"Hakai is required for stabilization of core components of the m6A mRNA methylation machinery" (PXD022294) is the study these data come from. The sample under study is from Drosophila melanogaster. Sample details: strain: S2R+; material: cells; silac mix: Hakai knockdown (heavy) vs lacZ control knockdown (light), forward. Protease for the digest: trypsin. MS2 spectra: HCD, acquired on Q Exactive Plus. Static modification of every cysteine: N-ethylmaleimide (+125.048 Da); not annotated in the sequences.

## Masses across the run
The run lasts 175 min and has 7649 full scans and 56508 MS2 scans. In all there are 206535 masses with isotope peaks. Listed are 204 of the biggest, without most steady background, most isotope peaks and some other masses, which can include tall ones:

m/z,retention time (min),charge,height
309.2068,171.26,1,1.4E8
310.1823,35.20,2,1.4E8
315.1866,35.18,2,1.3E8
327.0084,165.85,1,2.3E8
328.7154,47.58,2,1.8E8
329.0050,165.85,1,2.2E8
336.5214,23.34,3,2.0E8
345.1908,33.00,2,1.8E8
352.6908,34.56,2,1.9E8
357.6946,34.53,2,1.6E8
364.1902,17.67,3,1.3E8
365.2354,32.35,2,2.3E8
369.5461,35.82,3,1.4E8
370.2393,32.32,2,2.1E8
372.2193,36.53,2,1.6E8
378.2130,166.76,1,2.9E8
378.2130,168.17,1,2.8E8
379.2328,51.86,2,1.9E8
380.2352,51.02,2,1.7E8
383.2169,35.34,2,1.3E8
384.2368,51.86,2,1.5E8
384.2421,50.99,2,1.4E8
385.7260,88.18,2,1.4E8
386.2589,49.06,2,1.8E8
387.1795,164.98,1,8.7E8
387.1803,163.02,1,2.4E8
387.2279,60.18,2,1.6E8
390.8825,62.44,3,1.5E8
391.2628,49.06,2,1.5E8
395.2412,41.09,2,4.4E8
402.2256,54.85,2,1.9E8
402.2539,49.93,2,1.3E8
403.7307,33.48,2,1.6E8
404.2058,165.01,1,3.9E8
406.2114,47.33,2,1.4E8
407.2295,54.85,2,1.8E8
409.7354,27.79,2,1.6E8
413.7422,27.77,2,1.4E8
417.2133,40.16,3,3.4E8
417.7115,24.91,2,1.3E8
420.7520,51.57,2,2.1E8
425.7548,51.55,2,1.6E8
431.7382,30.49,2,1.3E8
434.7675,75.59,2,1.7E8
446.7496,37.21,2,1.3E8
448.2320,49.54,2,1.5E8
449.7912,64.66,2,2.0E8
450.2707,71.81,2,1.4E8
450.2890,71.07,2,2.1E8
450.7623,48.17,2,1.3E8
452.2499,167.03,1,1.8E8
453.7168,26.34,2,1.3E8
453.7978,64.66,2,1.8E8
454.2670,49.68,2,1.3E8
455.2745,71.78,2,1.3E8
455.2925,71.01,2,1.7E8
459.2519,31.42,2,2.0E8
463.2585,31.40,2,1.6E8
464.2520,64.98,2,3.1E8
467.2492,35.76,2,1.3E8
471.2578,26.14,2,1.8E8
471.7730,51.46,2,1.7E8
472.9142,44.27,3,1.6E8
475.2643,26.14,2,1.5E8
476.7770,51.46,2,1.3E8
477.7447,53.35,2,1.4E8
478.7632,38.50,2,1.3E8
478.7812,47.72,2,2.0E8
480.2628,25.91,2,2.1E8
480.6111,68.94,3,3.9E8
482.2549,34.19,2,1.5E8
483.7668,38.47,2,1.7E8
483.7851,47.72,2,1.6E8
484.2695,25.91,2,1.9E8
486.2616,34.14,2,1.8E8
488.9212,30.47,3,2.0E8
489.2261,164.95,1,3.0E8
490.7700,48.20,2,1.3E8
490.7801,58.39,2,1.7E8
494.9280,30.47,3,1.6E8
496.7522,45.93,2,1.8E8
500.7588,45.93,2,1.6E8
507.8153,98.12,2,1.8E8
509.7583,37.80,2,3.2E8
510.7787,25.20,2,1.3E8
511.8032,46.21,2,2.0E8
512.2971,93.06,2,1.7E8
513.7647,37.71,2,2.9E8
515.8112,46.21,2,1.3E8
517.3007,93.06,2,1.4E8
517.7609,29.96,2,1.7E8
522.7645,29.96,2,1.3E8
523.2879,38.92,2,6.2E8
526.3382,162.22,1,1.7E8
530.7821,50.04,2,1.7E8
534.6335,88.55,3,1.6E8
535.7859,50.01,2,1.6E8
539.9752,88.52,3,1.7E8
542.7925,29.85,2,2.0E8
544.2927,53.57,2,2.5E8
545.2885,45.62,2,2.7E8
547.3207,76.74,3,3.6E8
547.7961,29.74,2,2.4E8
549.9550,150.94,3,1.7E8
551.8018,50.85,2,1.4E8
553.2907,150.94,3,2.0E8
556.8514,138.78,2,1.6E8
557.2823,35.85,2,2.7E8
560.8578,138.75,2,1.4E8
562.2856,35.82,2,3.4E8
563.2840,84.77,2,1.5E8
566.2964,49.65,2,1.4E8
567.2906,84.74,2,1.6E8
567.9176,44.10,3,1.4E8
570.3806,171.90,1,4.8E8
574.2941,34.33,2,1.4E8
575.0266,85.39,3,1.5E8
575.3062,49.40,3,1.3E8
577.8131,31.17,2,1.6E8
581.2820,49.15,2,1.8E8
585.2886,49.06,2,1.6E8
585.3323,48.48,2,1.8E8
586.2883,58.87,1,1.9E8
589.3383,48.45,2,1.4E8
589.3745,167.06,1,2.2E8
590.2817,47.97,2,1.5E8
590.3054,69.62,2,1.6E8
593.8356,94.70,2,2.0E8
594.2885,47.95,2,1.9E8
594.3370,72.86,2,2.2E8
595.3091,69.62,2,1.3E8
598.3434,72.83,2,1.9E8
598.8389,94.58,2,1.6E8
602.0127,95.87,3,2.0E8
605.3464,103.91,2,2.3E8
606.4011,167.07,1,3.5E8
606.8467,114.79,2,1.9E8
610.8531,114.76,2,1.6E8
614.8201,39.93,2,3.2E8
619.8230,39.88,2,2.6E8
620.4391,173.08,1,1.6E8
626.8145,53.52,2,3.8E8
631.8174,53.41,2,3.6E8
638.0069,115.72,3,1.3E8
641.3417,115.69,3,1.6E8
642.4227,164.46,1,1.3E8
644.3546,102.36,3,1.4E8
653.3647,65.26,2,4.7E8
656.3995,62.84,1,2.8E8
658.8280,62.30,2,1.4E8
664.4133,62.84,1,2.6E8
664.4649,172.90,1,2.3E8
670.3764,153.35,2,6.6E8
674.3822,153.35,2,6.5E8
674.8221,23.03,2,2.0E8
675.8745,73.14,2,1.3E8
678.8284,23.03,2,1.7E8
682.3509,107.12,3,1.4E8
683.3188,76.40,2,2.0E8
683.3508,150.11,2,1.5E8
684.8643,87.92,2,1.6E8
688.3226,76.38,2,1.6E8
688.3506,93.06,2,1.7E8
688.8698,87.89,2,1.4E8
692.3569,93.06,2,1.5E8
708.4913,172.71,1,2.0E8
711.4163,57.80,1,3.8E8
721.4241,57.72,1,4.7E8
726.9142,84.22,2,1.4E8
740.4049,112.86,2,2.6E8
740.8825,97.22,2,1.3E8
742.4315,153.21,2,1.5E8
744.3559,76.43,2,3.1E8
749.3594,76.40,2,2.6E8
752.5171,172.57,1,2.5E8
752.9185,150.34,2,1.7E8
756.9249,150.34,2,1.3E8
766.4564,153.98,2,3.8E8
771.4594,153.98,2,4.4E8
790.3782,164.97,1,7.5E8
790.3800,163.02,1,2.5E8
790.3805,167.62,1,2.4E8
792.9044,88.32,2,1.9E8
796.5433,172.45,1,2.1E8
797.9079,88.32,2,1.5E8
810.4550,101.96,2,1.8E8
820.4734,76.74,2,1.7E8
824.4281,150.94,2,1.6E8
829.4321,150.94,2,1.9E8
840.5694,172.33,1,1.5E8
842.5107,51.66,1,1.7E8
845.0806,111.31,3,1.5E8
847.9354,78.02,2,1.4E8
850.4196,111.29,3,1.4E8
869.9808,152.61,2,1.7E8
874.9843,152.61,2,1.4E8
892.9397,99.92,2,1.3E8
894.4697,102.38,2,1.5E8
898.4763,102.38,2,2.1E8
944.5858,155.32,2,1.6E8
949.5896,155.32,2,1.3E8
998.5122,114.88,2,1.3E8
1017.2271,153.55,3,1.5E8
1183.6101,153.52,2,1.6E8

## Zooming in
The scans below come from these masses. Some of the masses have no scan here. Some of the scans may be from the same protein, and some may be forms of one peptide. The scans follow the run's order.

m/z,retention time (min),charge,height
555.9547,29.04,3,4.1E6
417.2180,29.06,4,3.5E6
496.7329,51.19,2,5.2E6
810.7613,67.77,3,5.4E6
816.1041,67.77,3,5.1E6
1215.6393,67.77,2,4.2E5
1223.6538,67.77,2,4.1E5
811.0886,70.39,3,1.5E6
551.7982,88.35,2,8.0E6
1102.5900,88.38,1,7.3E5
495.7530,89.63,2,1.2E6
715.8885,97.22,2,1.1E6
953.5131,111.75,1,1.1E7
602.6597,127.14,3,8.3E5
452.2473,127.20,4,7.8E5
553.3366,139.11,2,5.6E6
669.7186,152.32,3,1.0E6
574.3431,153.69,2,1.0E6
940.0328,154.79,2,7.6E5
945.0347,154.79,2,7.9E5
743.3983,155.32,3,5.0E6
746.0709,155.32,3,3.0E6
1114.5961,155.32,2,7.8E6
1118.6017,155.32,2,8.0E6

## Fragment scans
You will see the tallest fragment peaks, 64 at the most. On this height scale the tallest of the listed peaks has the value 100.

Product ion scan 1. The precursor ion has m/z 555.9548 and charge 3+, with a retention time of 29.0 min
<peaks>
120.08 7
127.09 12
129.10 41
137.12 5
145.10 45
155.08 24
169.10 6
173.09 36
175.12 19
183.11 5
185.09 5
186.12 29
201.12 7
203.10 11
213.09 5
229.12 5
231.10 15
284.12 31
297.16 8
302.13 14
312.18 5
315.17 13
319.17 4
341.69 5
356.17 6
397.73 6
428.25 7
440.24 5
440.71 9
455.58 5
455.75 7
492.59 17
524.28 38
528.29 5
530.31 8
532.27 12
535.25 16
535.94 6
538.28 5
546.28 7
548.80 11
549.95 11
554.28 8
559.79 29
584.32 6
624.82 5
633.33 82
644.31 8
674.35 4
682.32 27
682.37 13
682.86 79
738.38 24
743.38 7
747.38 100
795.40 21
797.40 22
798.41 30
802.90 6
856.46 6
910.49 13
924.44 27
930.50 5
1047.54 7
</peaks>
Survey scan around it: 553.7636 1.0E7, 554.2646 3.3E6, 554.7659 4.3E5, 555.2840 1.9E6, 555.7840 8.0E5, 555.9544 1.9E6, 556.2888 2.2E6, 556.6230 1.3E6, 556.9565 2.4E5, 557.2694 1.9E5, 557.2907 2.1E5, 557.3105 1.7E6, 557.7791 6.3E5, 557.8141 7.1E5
Peak identities: y(1) +R (175.12), y(2) +H (312.18), y(3) +Q (440.24), y(4) +N (554.28), y(5) +K (682.37), y(5)++ (341.69), y(6) +D (797.40), y(7) +I (910.49), y(7)++ (455.75), y(8) +H (1047.54), y(8)++ (524.28), y(9)++ +A (559.79), y(10)++ +F (633.33), y(11)++ +V (682.86), y(11)+++ (455.58), y(12)++ +E (747.38), y(13)+++ +T (532.27), b(2) +AT (173.09), b(3) +E (302.13), y(10)-NH3++ (624.82), y(11)-NH3++ (674.35), y(12)-H2O++ (738.38), b(2)-H2O (155.08), b(3)-H2O (284.12), a(2) (145.10), p-H2O+++ (549.95), internal EV-CO (201.12), internal TE-CO (203.10), internal TE-H2O (213.09), internal EV (229.12), internal TE (231.10), internal FAH (356.17), F immonium (120.08)
Hits:
- ATEVFAHIDKNQHR (very strong)
From: Small ribosomal subunit protein mS39 (Ptcd3, A1Z9A8)

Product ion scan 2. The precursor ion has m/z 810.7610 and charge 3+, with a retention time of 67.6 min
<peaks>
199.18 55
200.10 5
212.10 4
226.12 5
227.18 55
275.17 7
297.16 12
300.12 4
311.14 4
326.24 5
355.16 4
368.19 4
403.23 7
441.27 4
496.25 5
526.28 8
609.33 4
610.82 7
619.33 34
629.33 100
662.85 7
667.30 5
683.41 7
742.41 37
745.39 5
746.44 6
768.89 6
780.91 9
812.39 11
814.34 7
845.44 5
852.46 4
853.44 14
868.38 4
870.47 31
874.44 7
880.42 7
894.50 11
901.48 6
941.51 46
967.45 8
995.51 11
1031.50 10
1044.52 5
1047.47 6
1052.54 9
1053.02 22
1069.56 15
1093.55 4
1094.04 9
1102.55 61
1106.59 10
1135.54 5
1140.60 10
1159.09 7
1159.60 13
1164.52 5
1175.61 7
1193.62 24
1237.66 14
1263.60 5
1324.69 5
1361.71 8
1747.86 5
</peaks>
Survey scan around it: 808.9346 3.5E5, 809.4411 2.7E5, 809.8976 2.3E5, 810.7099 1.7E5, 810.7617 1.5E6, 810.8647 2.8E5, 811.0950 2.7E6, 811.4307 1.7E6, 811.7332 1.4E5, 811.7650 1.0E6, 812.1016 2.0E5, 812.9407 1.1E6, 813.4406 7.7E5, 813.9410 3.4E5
Peak identities: y(3) +GAK (275.17), y(4) +Q (403.23), y(6) +PE (629.33), y(7) +L (742.41), y(8) +Q (870.47), y(9) +A (941.51), y(10) +Q (1069.56), y(11) +A (1140.60), y(12) +P (1237.66), y(12)++ (619.33), y(13) +S (1324.69), y(13)++ (662.85), y(15)++ +PD (768.89), y(17) +PN (1747.86), y(17)++ (874.44), y(19)++ +NK (995.51), y(20)++ +D (1053.02), y(21)++ +V (1102.55), y(22)++ +L (1159.09), b(2) +IL (227.18), b(3) +V (326.24), b(4) +D (441.27), b(6) +NK (683.41), b(8) +PN (894.50), b(10) +PD (1106.59), b(11) +S (1193.62), b(13) +PA (1361.71), b(14)++ +Q (745.39), b(15)++ +A (780.91), b(17)++ +QL (901.48), y(8)-H2O (852.46), y(8)-NH3 (853.44), y(10)-NH3 (1052.54), y(10)-H2O++ (526.28), y(12)-NH3++ (610.82), y(21)-H2O++ (1093.55), y(21)-NH3++ (1094.04), b(11)-H2O (1175.61), a(2) (199.18), internal AQ (200.10), internal PN (212.10), internal PAQ (297.16), internal PDS (300.12), internal PEQ (355.16), internal PAQA (368.19), internal PAQAQ (496.25), internal PAQAQL (609.33), y(22)++ iso1 (1159.60)
Hits:
- ILVDNKPNPDSPAQAQLPEQGAK (very strong)
From: Small ribosomal subunit protein mS39 (Ptcd3, A1Z9A8)

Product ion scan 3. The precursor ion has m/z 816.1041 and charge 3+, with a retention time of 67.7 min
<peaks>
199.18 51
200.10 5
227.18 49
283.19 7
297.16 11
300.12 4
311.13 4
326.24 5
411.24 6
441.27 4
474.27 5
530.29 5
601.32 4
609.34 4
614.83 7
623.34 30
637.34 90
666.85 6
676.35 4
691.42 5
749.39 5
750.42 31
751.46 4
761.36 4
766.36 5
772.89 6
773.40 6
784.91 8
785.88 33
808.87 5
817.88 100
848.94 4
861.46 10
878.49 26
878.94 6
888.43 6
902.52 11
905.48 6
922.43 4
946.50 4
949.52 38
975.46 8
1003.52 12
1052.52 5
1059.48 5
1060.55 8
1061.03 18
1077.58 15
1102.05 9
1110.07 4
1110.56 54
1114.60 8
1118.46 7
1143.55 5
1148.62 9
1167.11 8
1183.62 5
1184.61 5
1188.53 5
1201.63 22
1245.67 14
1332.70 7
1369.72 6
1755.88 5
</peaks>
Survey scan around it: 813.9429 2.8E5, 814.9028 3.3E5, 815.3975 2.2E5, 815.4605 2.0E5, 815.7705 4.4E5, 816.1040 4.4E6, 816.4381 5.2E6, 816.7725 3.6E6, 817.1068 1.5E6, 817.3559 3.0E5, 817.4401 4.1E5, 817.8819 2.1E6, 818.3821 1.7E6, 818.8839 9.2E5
Compared with scan 2, this peptide measures about 16.03 Da heavier. The peaks in common include that scan's b(2), b(3) and b(4). Moved by the same mass, divided by the ion's charge: scan 2's y(19)++ to 1003.52, y(20)++ to 1061.03, y(21)++ to 1110.56, y(22)++ to 1167.11.
Peak identities: y(3) +GAK(+8.01) (283.19), y(4) +Q (411.24), y(6) +PE (637.34), y(7) +L (750.42), y(8) +Q (878.49), y(9) +A (949.52), y(10) +Q (1077.58), y(11) +A (1148.62), y(12) +P (1245.67), y(12)++ (623.34), y(13) +S (1332.70), y(13)++ (666.85), y(15)++ +PD (772.89), y(17) +PN (1755.88), y(18)++ +K(+8.01) (946.50), y(19)++ +N (1003.52), y(20)++ +D (1061.03), y(21)++ +V (1110.56), y(22)++ +L (1167.11), b(2) +IL (227.18), b(3) +V (326.24), b(4) +D (441.27), b(6) +NK(+8.01) (691.42), b(8) +PN (902.52), b(10) +PD (1114.60), b(11) +S (1201.63), b(11)++ (601.32), b(13) +PA (1369.72), b(14)++ +Q (749.39), b(15)++ +A (784.91), b(16)++ +Q (848.94), b(17)++ +L (905.48), y(8)-NH3 (861.46), y(10)-NH3 (1060.55), y(10)-H2O++ (530.29), y(12)-NH3++ (614.83), y(20)-NH3++ (1052.52), b(11)-H2O (1183.62), b(11)-NH3 (1184.61), b(13)-H2O++ (676.35), a(2) (199.18), internal AQ (200.10), internal PAQ (297.16), internal PDS (300.12), internal PAQAQL (609.34), y(15)++ iso1 (773.40)
Hits:
- ILVDNK(+8.01)PNPDSPAQAQLPEQGAK(+8.01) (very strong)
From: Small ribosomal subunit protein mS39 (Ptcd3, A1Z9A8)

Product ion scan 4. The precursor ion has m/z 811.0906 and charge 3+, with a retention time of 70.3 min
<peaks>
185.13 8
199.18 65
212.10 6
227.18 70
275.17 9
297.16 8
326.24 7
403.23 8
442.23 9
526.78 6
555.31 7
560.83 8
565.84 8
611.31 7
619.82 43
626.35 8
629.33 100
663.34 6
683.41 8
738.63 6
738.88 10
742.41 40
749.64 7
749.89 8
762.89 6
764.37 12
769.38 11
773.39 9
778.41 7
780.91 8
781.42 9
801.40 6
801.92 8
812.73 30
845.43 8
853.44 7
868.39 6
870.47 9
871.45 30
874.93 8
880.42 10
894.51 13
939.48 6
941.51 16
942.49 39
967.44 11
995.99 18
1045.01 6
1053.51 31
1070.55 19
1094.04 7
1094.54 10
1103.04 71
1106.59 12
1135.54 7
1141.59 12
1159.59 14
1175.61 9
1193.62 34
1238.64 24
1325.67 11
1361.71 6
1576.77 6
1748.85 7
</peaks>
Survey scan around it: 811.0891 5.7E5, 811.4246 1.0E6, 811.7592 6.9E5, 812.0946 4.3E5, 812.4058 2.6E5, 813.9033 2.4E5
Compared with scan 2, this peptide measures about 0.99 Da heavier. Shared peaks include scan 2's b(10), b(11), b(13), b(15)++, y(3), y(4), y(6) and y(7). Shifted by that mass: that scan's y(8) to 871.45, y(9) to 942.49, y(10) to 1070.55, y(11) to 1141.59, y(12) to 1238.64.
Peak identities: y(3) +GAK (275.17), y(4) +Q (403.23), y(6) +PE (629.33), y(7) +L (742.41), y(8) +Q(+0.98) (871.45), y(9) +A (942.49), y(10) +Q (1070.55), y(11) +A (1141.59), y(12) +P (1238.64), y(12)++ (619.82), y(13) +S (1325.67), y(13)++ (663.34), y(15)++ +PD (769.38), y(17) +PN (1748.85), y(17)++ (874.93), y(19)++ +NK (995.99), y(20)++ +D (1053.51), y(21)++ +V (1103.04), y(22)++ +L (1159.59), b(2) +IL (227.18), b(3) +V (326.24), b(5) +DN (555.31), b(6) +K (683.41), b(8) +PN (894.51), b(10) +PD (1106.59), b(11) +S (1193.62), b(13) +PA (1361.71), b(15)++ +QA (780.91), b(16)++ +Q(+0.98) (845.43), y(6)-H2O (611.31), y(8)-H2O (853.44), y(10)-H2O++ (526.78), y(21)-H2O++ (1094.04), y(21)-NH3++ (1094.54), b(11)-H2O (1175.61), a(2) (199.18), internal PN (212.10), internal PAQ (297.16), internal LVDN (442.23), b(15)++ iso1 (781.42)
Hits:
- ILVDNKPNPDSPAQAQ(+0.98)LPEQGAK (strong)
From: Small ribosomal subunit protein mS39 (Ptcd3, A1Z9A8)

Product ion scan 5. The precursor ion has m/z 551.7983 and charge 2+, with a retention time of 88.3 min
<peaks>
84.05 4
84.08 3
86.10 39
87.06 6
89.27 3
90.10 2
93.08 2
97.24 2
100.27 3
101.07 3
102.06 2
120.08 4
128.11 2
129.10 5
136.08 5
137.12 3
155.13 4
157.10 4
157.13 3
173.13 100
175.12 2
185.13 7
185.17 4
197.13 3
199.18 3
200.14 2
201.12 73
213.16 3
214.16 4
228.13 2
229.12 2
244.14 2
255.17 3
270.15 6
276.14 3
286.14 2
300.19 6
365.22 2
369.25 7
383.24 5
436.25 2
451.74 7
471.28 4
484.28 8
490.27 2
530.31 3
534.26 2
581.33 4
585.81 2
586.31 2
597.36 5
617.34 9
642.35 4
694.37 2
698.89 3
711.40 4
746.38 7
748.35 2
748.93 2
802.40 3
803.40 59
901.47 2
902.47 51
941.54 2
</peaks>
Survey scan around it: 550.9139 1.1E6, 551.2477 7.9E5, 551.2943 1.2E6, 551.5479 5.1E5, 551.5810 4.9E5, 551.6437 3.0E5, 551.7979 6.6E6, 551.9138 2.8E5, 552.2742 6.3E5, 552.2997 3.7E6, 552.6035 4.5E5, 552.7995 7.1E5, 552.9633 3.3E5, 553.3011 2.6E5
Peak identities: y(1) +K(+8.01) (155.13), y(2) +D (270.15), y(3) +L (383.24), y(4) +F (530.31), y(5) +S (617.34), y(6) +E (746.38), y(7) +G (803.40), y(8) +V (902.47), y(8)++ (451.74), b(2) +SL (201.12), b(3) +V (300.19), y(1)-H2O (137.12), a(2) (173.13), internal VG-CO (129.10), internal VG (157.10), internal LV-CO (185.17), internal LV (213.16), internal LD (229.12), internal VGE (286.14), E-H2O immonium (84.05), L/I immonium (86.10), E immonium (102.06), F immonium (120.08)
Hits:
- SLVGESFLDK(+8.01) (very strong)
From: Small ribosomal subunit protein mS39 (Ptcd3, A1Z9A8)

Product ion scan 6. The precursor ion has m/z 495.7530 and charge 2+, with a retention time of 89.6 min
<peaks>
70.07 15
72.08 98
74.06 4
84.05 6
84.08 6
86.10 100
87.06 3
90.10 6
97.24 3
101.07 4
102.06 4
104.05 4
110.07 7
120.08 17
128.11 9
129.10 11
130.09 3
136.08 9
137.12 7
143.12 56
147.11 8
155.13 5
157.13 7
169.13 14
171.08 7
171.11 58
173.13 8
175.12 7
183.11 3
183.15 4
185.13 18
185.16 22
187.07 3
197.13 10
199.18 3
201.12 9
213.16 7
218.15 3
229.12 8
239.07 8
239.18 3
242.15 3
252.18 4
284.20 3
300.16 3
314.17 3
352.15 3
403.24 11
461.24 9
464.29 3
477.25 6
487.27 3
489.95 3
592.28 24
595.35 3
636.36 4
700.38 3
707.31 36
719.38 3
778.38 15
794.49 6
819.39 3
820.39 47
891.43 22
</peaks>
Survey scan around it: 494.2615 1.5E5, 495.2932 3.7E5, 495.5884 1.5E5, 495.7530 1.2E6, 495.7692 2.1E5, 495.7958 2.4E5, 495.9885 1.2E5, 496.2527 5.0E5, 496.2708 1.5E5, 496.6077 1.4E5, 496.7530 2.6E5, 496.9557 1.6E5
Peak identities: y(1) +R(+10.01) (185.13), y(2) +E (314.17), y(3) +F (461.24), y(4) +M (592.28), y(5) +D (707.31), y(6) +L (820.39), y(7) +A (891.43), b(2) +VA (171.11), b(3) +L (284.20), a(2) (143.12), internal LD-CO (201.12), internal LD (229.12), internal ALD (300.16), V immonium (72.08), E-H2O immonium (84.05), L/I immonium (86.10), E immonium (102.06), M immonium (104.05), F immonium (120.08)
Hits:
- VALDMFER(+10.01) (very strong)
From: Small ribosomal subunit protein mS39 (Ptcd3, A1Z9A8)

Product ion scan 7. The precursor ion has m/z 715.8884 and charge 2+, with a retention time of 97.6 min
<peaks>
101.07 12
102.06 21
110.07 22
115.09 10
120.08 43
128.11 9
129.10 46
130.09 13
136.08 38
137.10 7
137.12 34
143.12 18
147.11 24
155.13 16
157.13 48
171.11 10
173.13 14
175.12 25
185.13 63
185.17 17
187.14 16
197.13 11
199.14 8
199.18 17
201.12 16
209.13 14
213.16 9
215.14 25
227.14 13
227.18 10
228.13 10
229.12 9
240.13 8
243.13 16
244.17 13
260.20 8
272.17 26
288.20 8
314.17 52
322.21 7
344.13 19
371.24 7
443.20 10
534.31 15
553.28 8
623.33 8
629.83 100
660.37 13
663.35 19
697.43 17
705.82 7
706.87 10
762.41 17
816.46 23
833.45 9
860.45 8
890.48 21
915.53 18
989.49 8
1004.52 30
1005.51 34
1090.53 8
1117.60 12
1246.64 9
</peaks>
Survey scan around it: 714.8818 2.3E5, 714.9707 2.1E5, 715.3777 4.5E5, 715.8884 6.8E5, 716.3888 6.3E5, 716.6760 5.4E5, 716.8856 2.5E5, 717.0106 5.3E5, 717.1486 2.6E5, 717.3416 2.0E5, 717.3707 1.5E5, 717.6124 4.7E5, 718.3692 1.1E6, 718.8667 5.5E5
Peak identities: y(1) +R (175.12), y(2) +P (272.17), y(3) +V (371.24), y(5) +EY (663.35), y(6) +V (762.41), y(7) +A (833.45), y(8) +G (890.48), y(9) +N (1004.52), y(10) +I (1117.60), y(11) +E (1246.64), b(2) +AI (185.13), b(3) +E (314.17), a(2) (157.13), internal GAV (228.13), E immonium (102.06), Y immonium (136.08)
Hits:
- AIEINGAVEYVPR (very strong)
From: Small ribosomal subunit protein mS39 (Ptcd3, A1Z9A8)

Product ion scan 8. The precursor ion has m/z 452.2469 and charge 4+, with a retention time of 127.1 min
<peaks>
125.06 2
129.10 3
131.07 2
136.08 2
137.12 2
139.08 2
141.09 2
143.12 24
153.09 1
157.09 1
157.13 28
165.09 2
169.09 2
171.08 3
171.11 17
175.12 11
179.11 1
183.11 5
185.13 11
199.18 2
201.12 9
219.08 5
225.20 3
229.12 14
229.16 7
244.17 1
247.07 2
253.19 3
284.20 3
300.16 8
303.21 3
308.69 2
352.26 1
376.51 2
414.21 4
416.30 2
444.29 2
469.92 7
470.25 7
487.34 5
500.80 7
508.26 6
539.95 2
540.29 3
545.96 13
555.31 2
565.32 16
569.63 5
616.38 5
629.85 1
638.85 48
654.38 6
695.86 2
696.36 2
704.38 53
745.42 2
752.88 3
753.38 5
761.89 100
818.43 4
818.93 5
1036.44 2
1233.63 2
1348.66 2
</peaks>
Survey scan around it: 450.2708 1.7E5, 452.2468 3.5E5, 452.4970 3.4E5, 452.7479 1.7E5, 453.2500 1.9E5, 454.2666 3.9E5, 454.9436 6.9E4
Peak identities: y(1) +R (175.12), y(2) +K (303.21), y(3) +I (416.30), y(4) +A (487.34), y(4)++ (244.17), y(5) +E (616.38), y(5)++ (308.69), y(6) +E (745.42), y(8)++ +RV (500.80), y(9)++ +E (565.32), y(10)++ +F (638.85), y(11)++ +M (704.38), y(11)+++ (469.92), y(12)++ +D (761.89), y(12)+++ (508.26), y(13)++ +L (818.43), y(13)+++ (545.96), y(14)+++ +A (569.63), b(2) +VA (171.11), b(3) +L (284.20), y(10)-H2O++ (629.85), y(11)-NH3++ (695.86), y(12)-H2O++ (752.88), y(12)-NH3++ (753.38), a(2) (143.12), internal AL-CO (157.13), internal AL (185.13), internal LD-CO (201.12), internal DM-CO (219.08), internal LD (229.12), internal DM (247.07), internal ALD (300.16), y(11)+++ iso1 (470.25), y(11)-NH3++ iso1 (696.36), y(13)++ iso1 (818.93)
Hits:
- VALDMFERVEEAIKR (very strong)
From: Small ribosomal subunit protein mS39 (Ptcd3, A1Z9A8)

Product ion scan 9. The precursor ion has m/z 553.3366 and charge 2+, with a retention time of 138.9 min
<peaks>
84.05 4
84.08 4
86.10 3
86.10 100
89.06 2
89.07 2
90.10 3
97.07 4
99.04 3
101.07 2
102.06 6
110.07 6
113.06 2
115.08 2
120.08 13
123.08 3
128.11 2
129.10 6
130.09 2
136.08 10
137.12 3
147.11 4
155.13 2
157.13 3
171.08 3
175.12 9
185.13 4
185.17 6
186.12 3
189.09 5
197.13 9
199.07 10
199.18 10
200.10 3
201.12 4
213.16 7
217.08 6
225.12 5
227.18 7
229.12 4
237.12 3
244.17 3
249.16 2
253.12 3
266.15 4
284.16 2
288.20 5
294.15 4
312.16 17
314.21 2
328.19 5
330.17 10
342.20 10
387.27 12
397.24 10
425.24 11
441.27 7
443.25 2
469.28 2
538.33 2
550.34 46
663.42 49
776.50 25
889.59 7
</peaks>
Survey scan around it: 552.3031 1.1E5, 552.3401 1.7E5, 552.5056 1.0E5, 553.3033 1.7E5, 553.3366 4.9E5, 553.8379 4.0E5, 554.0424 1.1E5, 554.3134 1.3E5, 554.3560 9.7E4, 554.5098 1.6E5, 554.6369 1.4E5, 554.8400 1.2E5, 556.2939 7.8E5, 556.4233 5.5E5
Peak identities: y(1) +R (175.12), y(2) +L (288.20), y(3) +V (387.27), y(4) +Y (550.34), y(5) +L (663.42), y(6) +L (776.50), y(7) +L (889.59), b(2) +ES (217.08), b(3) +L (330.17), b(4) +L (443.25), b(2)-H2O (199.07), b(3)-H2O (312.16), b(4)-H2O (425.24), b(5)-H2O (538.33), a(1) (102.06), a(2) (189.09), internal VL-CO (185.17), internal LL-CO (199.18), internal SL (201.12), internal VL (213.16), internal LL (227.18), internal SLL (314.21), E-H2O immonium (84.05), L/I immonium (86.10), Y immonium (136.08)
Hits:
- ESLLLYVLR (very strong)
From: Small ribosomal subunit protein mS39 (Ptcd3, A1Z9A8)

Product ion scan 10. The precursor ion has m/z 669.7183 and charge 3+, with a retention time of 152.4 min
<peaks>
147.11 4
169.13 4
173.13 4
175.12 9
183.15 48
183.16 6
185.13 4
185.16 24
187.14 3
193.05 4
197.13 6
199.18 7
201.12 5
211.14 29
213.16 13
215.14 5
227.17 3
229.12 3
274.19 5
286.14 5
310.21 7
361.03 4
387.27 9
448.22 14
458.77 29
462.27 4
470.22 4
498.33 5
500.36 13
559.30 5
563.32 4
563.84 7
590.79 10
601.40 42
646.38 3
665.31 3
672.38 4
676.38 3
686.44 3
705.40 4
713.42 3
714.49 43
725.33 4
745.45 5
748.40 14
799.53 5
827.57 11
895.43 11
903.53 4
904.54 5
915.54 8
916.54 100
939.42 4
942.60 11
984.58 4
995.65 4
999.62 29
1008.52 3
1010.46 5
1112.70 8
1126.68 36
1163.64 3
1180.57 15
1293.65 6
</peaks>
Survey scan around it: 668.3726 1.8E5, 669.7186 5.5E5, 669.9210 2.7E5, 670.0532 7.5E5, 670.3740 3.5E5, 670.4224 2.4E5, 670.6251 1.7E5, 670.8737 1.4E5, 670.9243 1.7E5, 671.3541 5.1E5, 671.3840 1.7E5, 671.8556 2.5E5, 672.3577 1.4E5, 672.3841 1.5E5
Peak identities: y(1) +R (175.12), y(2) +V (274.19), y(3) +L (387.27), y(4) +L (500.36), y(5) +T (601.40), y(6) +L (714.49), y(7) +I (827.57), y(8) +D (942.60), y(9) +G (999.62), y(10) +L (1112.70), b(4) (462.27), b(5) +T (563.32), b(7) +GQ (748.40), b(8) +M(+15.99) (895.43), b(8)++ (448.22), b(9) +L (1008.52), b(11) +GD (1180.57), b(11)++ (590.79), b(12) +I (1293.65), b(2)-NH3 (211.14), internal LV-CO (185.16), internal LT-CO (187.14), internal LT-H2O (197.13), internal IL-CO (199.18), internal DI-CO (201.12), internal LV (213.16), internal LT (215.14), internal IL (227.17), internal DI (229.12), internal LGD (286.14)
Hits:
- KVSFTGQM(+15.99)LGDILTLLVR (very strong)
From: Small ribosomal subunit protein mS39 (Ptcd3, A1Z9A8)

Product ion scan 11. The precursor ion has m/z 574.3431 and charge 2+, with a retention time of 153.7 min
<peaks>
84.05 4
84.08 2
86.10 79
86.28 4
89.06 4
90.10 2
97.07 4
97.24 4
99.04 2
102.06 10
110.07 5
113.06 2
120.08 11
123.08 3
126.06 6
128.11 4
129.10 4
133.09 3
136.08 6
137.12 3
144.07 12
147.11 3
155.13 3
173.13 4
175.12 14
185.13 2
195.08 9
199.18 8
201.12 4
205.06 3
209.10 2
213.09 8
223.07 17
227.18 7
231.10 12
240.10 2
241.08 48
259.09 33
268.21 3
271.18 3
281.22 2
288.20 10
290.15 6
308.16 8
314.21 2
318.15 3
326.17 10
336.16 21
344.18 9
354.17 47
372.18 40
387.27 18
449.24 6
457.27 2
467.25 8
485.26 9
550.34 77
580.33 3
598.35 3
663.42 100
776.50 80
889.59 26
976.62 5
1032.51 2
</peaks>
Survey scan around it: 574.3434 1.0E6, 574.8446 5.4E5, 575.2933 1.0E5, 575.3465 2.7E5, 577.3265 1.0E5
Relative to scan 9, the neutral mass is about 42.01 Da heavier. Shared peaks include that scan's y(1), y(2), y(3), y(4), y(5), y(6) and y(7). Moved by the same mass: scan 9's b(2) to 259.09, b(3) to 372.18, b(4) to 485.26.
Peak identities: y(1) +R (175.12), y(2) +L (288.20), y(3) +V (387.27), y(4) +Y (550.34), y(5) +L (663.42), y(6) +L (776.50), y(7) +L (889.59), y(8) +S (976.62), b(2) +(+42.01)-ES (259.09), b(3) +L (372.18), b(4) +L (485.26), b(5) +L (598.35), y(2)-NH3 (271.18), b(2)-H2O (241.08), b(3)-H2O (354.17), b(4)-H2O (467.25), b(5)-H2O (580.33), a(1) (144.07), a(2) (231.10), a(3) (344.18), a(4) (457.27), internal SL-CO (173.13), internal LL-CO (199.18), internal SL (201.12), internal LL (227.18), internal SLL (314.21), E-H2O immonium (84.05), L/I immonium (86.10), E immonium (102.06), Y immonium (136.08)
Hits:
- (+42.01)-ESLLLYVLR (strong)
From: Small ribosomal subunit protein mS39 (Ptcd3, A1Z9A8)

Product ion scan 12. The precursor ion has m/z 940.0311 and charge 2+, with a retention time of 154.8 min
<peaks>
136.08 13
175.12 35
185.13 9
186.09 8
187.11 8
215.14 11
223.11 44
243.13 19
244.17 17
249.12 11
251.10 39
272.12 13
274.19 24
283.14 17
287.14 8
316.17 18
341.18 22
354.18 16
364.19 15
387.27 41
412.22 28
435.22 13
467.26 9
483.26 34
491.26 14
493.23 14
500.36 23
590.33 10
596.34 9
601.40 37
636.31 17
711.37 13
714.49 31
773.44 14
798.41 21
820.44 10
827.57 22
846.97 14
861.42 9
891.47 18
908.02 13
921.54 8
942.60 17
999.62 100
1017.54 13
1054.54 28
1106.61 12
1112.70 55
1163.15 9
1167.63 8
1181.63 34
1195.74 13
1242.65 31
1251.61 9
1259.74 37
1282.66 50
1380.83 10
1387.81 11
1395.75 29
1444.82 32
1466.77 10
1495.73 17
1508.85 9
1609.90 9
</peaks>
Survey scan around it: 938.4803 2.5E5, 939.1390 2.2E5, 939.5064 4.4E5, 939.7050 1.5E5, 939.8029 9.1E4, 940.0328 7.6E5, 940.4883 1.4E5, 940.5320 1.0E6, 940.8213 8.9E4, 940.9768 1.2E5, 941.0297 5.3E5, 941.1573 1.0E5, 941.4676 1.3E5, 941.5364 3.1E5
Relative to scan 10, this peptide measures about 128.09 Da lighter. The peaks in common include that scan's y(3), y(4), y(5), y(6), y(7), y(8), y(9) and y(10). Shifted by that mass: scan 10's b(5) to 435.22 (b(4) here).
Peak identities: y(1) +R (175.12), y(2) +V (274.19), y(3) +L (387.27), y(4) +L (500.36), y(5) +T (601.40), y(6) +L (714.49), y(7) +I (827.57), y(8) +D (942.60), y(9) +G (999.62), y(10) +L (1112.70), y(11) +M(+15.99) (1259.74), y(12) +Q (1387.81), y(13) +G (1444.82), y(14)++ +T (773.44), y(15)++ +F (846.97), b(2) +VS (187.11), b(4) +FT (435.22), y(11)-CH4SO (1195.74), y(13)-CH4SO (1380.83), b(3)-H2O (316.17), p-CH4SO++ (908.02), internal GQ (186.09), internal LT (215.14), internal FT (249.12), internal TGQ (287.14)
Hits:
- VSFTGQM(+15.99)LGDILTLLVR (strong)
From: Small ribosomal subunit protein mS39 (Ptcd3, A1Z9A8)

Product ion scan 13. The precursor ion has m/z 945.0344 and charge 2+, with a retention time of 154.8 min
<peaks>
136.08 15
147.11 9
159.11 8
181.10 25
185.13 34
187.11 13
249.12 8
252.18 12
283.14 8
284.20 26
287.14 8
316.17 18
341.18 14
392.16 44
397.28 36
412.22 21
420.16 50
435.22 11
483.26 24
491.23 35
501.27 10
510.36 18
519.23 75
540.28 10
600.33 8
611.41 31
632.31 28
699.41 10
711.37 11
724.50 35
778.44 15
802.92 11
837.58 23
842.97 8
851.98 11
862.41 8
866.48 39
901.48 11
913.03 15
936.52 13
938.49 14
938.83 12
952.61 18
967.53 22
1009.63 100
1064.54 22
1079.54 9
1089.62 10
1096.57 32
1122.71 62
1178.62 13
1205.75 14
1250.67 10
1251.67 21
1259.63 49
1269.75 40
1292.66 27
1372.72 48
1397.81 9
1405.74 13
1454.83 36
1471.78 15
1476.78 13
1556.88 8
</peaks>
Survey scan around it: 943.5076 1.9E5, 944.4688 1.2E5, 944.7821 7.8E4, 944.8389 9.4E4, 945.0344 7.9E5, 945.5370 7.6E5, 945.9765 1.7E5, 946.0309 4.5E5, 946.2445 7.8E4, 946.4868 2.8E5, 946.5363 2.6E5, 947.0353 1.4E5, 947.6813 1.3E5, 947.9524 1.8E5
Compared with scan 12, this peptide measures about 10.01 Da heavier. The peaks in common include scan 12's b(2) and b(4). Moved by the same mass: scan 12's y(1) to 185.13, y(2) to 284.20, y(3) to 397.28, y(4) to 510.36, y(5) to 611.41.
Peak identities: y(1) +R(+10.01) (185.13), y(2) +V (284.20), y(3) +L (397.28), y(4) +L (510.36), y(5) +T (611.41), y(6) +L (724.50), y(7) +I (837.58), y(8) +D (952.61), y(9) +G (1009.63), y(10) +L (1122.71), y(11) +M(+15.99) (1269.75), y(12) +Q (1397.81), y(12)++ (699.41), y(13) +G (1454.83), y(14)++ +T (778.44), y(15)++ +F (851.98), b(2) +VS (187.11), b(4) +FT (435.22), y(11)-CH4SO (1205.75), y(15)-H2O++ (842.97), b(3)-H2O (316.17), b(8)-H2O (862.41), a(2) (159.11), p-CH4SO++ (913.03), internal FT (249.12), internal TGQ (287.14)
Hits:
- VSFTGQM(+15.99)LGDILTLLVR(+10.01) (strong)
From: Small ribosomal subunit protein mS39 (Ptcd3, A1Z9A8)

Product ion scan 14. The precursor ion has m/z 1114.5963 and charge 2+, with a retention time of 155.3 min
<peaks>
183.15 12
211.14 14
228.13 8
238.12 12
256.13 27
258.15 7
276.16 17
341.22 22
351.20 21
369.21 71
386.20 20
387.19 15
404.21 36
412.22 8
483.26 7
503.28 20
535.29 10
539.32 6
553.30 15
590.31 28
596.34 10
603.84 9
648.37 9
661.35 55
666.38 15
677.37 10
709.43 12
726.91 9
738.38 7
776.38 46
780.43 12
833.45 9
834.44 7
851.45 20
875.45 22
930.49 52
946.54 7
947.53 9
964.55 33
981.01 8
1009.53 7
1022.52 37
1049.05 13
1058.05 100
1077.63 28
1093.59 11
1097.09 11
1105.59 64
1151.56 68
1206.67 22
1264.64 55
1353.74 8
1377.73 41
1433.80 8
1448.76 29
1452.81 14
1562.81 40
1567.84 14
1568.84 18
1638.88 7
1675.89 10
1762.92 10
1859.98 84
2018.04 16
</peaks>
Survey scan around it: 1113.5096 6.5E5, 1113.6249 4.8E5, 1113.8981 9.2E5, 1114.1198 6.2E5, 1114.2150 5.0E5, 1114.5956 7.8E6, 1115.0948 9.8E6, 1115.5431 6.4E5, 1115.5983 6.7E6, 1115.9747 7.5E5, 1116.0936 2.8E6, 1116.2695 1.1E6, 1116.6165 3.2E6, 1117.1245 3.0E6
Peak identities: y(2) +EK (276.16), y(3) +Q (404.21), y(4) +V (503.28), y(5) +S (590.31), y(6) +A (661.35), y(7) +D (776.38), y(8) +V (875.45), y(9) +F (1022.52), y(10) +E (1151.56), y(11) +I (1264.64), y(12) +L (1377.73), y(13) +A (1448.76), y(14) +N (1562.81), y(15) +L (1675.89), y(16) +S (1762.92), y(17) +P (1859.98), y(17)++ (930.49), y(18)++ +T (981.01), y(19) +G (2018.04), y(19)++ (1009.53), y(20)++ +P (1058.05), b(2) +IP (211.14), b(4) +GT (369.21), b(6) +PS (553.30), b(7) +L (666.38), b(8) +N (780.43), b(10) +AL (964.55), b(11) +I (1077.63), b(12) +E (1206.67), b(13) +F (1353.74), b(14) +V (1452.81), b(15) +D (1567.84), b(16) +A (1638.88), y(2)-H2O (258.15), y(3)-H2O (386.20), y(3)-NH3 (387.19), y(20)-H2O++ (1049.05), b(4)-H2O (351.20), b(6)-H2O (535.29), b(7)-H2O (648.37), b(9)-H2O (833.45), b(9)-NH3 (834.44), b(10)-H2O (946.54), a(2) (183.15), a(4) (341.22), p-H2O++ (1105.59), internal LN (228.13), internal PGT-H2O (238.12), internal PGT (256.13), internal PSLN (412.22), internal PSLNA (483.26), internal PSLNAL (596.34), b(15) iso1 (1568.84)
Hits:
- IPGTPSLNALIEFVDASVQEK (very strong)
From: Small ribosomal subunit protein mS39 (Ptcd3, A1Z9A8)

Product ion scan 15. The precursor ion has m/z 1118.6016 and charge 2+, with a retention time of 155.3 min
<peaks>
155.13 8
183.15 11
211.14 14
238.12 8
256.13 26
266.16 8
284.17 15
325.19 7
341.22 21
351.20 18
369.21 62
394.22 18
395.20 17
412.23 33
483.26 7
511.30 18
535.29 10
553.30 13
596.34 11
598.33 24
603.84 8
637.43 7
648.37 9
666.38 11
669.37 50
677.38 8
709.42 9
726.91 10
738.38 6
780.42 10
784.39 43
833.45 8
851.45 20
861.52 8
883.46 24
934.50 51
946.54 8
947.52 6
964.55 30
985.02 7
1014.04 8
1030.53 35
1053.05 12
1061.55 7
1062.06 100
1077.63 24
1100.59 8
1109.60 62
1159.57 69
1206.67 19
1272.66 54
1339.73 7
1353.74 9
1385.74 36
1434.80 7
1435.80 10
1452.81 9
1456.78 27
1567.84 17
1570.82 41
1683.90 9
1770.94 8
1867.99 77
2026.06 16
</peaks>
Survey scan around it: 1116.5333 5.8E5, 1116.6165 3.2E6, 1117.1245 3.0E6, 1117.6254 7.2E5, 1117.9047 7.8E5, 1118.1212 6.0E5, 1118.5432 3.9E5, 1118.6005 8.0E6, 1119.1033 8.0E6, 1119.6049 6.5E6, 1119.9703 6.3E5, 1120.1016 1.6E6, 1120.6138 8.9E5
Relative to scan 14, the neutral mass is about 8.01 Da heavier. Recurring here: scan 14's b(7), b(8), b(10), b(11), b(12), b(13), b(14) and b(15). Moved by the same mass: that scan's y(2) to 284.17, y(3) to 412.23, y(4) to 511.30, y(5) to 598.33, y(6) to 669.37.
Peak identities: y(1) +K(+8.01) (155.13), y(2) +E (284.17), y(3) +Q (412.23), y(4) +V (511.30), y(5) +S (598.33), y(6) +A (669.37), y(7) +D (784.39), y(8) +V (883.46), y(9) +F (1030.53), y(10) +E (1159.57), y(11) +I (1272.66), y(12) +L (1385.74), y(13) +A (1456.78), y(14) +N (1570.82), y(15) +L (1683.90), y(16) +S (1770.94), y(17) +P (1867.99), y(17)++ (934.50), y(18)++ +T (985.02), y(19) +G (2026.06), y(20)++ +P (1062.06), b(2) +IP (211.14), b(4) +GT (369.21), b(6) +PS (553.30), b(7) +L (666.38), b(8) +N (780.42), b(10) +AL (964.55), b(11) +I (1077.63), b(12) +E (1206.67), b(13) +F (1353.74), b(14) +V (1452.81), b(15) +D (1567.84), y(2)-H2O (266.16), y(3)-H2O (394.22), y(3)-NH3 (395.20), y(20)-H2O++ (1053.05), b(4)-H2O (351.20), b(6)-H2O (535.29), b(7)-H2O (648.37), b(9)-H2O (833.45), b(10)-H2O (946.54), b(10)-NH3 (947.52), b(14)-H2O (1434.80), a(2) (183.15), a(4) (341.22), p-H2O++ (1109.60), internal PGT-H2O (238.12), internal PGT (256.13), internal PSLNA (483.26), internal PSLNAL (596.34), b(14)-H2O iso1 (1435.80)
Hits:
- IPGTPSLNALIEFVDASVQEK(+8.01) (very strong)
From: Small ribosomal subunit protein mS39 (Ptcd3, A1Z9A8)

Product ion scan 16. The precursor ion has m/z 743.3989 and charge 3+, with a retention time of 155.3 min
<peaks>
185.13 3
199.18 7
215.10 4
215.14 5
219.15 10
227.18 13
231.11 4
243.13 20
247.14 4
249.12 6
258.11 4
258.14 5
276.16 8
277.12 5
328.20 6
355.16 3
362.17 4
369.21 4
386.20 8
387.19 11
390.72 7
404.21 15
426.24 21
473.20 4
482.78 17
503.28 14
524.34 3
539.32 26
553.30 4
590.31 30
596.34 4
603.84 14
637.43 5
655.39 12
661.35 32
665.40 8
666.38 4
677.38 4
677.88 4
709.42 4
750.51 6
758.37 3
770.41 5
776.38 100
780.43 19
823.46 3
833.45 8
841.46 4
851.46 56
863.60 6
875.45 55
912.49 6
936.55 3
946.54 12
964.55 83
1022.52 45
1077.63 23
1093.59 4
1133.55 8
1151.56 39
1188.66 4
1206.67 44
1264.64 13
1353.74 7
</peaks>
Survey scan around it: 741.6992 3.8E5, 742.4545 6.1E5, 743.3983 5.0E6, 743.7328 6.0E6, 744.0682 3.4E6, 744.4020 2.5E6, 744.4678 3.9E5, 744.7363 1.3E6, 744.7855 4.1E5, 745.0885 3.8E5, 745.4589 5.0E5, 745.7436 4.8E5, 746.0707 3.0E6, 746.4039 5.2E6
Same neutral mass as scan 14, at another charge and at about the same time. The peaks in common include that scan's y(4), y(5), y(6), y(7), y(8), y(9), y(10) and y(11).
Peak identities: y(2) +EK (276.16), y(3) +Q (404.21), y(4) +V (503.28), y(5) +S (590.31), y(6) +A (661.35), y(7) +D (776.38), y(8) +V (875.45), y(9) +F (1022.52), y(10) +E (1151.56), y(11) +I (1264.64), b(4) (369.21), b(6) +PS (553.30), b(7) +L (666.38), b(8) +N (780.43), b(9) +A (851.46), b(10) +L (964.55), b(11) +I (1077.63), b(12) +E (1206.67), b(13) +F (1353.74), y(2)-H2O (258.14), y(3)-H2O (386.20), y(3)-NH3 (387.19), y(7)-H2O (758.37), y(10)-H2O (1133.55), b(9)-H2O (833.45), b(10)-H2O (946.54), b(12)-H2O (1188.66), a(9) (823.46), a(10) (936.55), internal AL (185.13), internal LI-CO (199.18), internal VD (215.10), internal IE-CO (215.14), internal FV-CO (219.15), internal LI (227.18), internal IE (243.13), internal FV (247.14), internal EF-CO (249.12), internal QE (258.11), internal EF (277.12), internal FVD (362.17), internal PSLNAL (596.34)
Hits:
- IPGTPSLNALIEFVDASVQEK (very strong)
From: Small ribosomal subunit protein mS39 (Ptcd3, A1Z9A8)

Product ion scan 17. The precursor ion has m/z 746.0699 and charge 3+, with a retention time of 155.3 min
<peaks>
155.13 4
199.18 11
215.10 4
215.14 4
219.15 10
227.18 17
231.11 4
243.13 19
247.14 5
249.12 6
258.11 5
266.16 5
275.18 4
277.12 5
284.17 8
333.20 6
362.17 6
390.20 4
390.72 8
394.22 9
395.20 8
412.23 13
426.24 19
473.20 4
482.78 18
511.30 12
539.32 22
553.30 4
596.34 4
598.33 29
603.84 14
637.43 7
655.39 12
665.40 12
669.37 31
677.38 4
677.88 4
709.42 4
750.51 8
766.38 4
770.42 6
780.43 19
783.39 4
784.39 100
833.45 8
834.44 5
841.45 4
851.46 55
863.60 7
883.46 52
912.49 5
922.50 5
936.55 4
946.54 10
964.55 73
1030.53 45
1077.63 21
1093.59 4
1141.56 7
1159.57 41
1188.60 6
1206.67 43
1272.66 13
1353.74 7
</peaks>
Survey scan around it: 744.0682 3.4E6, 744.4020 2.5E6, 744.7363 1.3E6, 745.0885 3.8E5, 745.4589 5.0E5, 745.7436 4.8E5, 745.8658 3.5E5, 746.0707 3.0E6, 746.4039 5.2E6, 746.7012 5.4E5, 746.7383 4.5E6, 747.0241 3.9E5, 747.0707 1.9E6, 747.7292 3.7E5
The same neutral mass as scan 15, at another charge and at about the same time. Shared peaks include that scan's y(4), y(5), y(6), y(7), y(8), y(9), y(10) and y(11).
Peak identities: y(1) +K(+8.01) (155.13), y(2) +E (284.17), y(3) +Q (412.23), y(4) +V (511.30), y(5) +S (598.33), y(6) +A (669.37), y(7) +D (784.39), y(8) +V (883.46), y(9) +F (1030.53), y(10) +E (1159.57), y(11) +I (1272.66), b(6) (553.30), b(8) +LN (780.43), b(9) +A (851.46), b(10) +L (964.55), b(11) +I (1077.63), b(12) +E (1206.67), b(13) +F (1353.74), y(2)-H2O (266.16), y(3)-H2O (394.22), y(3)-NH3 (395.20), y(4)-H2O++ (247.14), y(7)-H2O (766.38), y(10)-H2O (1141.56), b(9)-H2O (833.45), b(10)-H2O (946.54), a(10) (936.55), internal LI-CO (199.18), internal VD (215.10), internal IE-CO (215.14), internal LI (227.18), internal IE (243.13), internal EF-CO (249.12), internal QE (258.11), internal EF (277.12), internal FVD (362.17), internal IEF (390.20), internal PSLNAL (596.34)
Hits:
- IPGTPSLNALIEFVDASVQEK(+8.01) (very strong)
From: Small ribosomal subunit protein mS39 (Ptcd3, A1Z9A8)

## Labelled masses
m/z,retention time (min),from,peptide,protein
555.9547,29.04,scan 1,ATEVFAHIDKNQHR,Ptcd3
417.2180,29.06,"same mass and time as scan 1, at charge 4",ATEVFAHIDKNQHR,Ptcd3
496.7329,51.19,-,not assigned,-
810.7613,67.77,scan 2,ILVDNKPNPDSPAQAQLPEQGAK,Ptcd3
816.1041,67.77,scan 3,ILVDNK(+8.01)PNPDSPAQAQLPEQGAK(+8.01),Ptcd3
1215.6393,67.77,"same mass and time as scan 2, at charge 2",ILVDNKPNPDSPAQAQLPEQGAK,Ptcd3
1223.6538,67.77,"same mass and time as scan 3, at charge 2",ILVDNK(+8.01)PNPDSPAQAQLPEQGAK(+8.01),Ptcd3
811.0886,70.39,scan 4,ILVDNKPNPDSPAQAQ(+0.98)LPEQGAK,Ptcd3
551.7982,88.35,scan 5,SLVGESFLDK(+8.01),Ptcd3
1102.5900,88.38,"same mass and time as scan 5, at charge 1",SLVGESFLDK(+8.01),Ptcd3
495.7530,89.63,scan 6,VALDMFER(+10.01),Ptcd3
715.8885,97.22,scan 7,AIEINGAVEYVPR,Ptcd3
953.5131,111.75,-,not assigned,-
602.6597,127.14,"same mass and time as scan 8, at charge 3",VALDMFERVEEAIKR,Ptcd3
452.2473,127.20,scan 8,VALDMFERVEEAIKR,Ptcd3
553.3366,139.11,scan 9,ESLLLYVLR,Ptcd3
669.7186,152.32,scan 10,KVSFTGQM(+15.99)LGDILTLLVR,Ptcd3
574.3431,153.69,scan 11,(+42.01)-ESLLLYVLR,Ptcd3
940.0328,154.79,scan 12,VSFTGQM(+15.99)LGDILTLLVR,Ptcd3
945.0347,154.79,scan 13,VSFTGQM(+15.99)LGDILTLLVR(+10.01),Ptcd3
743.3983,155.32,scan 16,IPGTPSLNALIEFVDASVQEK,Ptcd3
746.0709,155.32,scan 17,IPGTPSLNALIEFVDASVQEK(+8.01),Ptcd3
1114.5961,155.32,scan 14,IPGTPSLNALIEFVDASVQEK,Ptcd3
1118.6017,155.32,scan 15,IPGTPSLNALIEFVDASVQEK(+8.01),Ptcd3

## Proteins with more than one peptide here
- Scans 1, 2, 3, 4, 5, 6, 7, 8, 9, 10, 11, 12, 13, 14, 15, 16 and 17: 10 peptides of Small ribosomal subunit protein mS39 (Ptcd3, A1Z9A8). These scans cover residues 468-480, 494-540, 543-560, 567-601 and 643-652 of its 652 residues.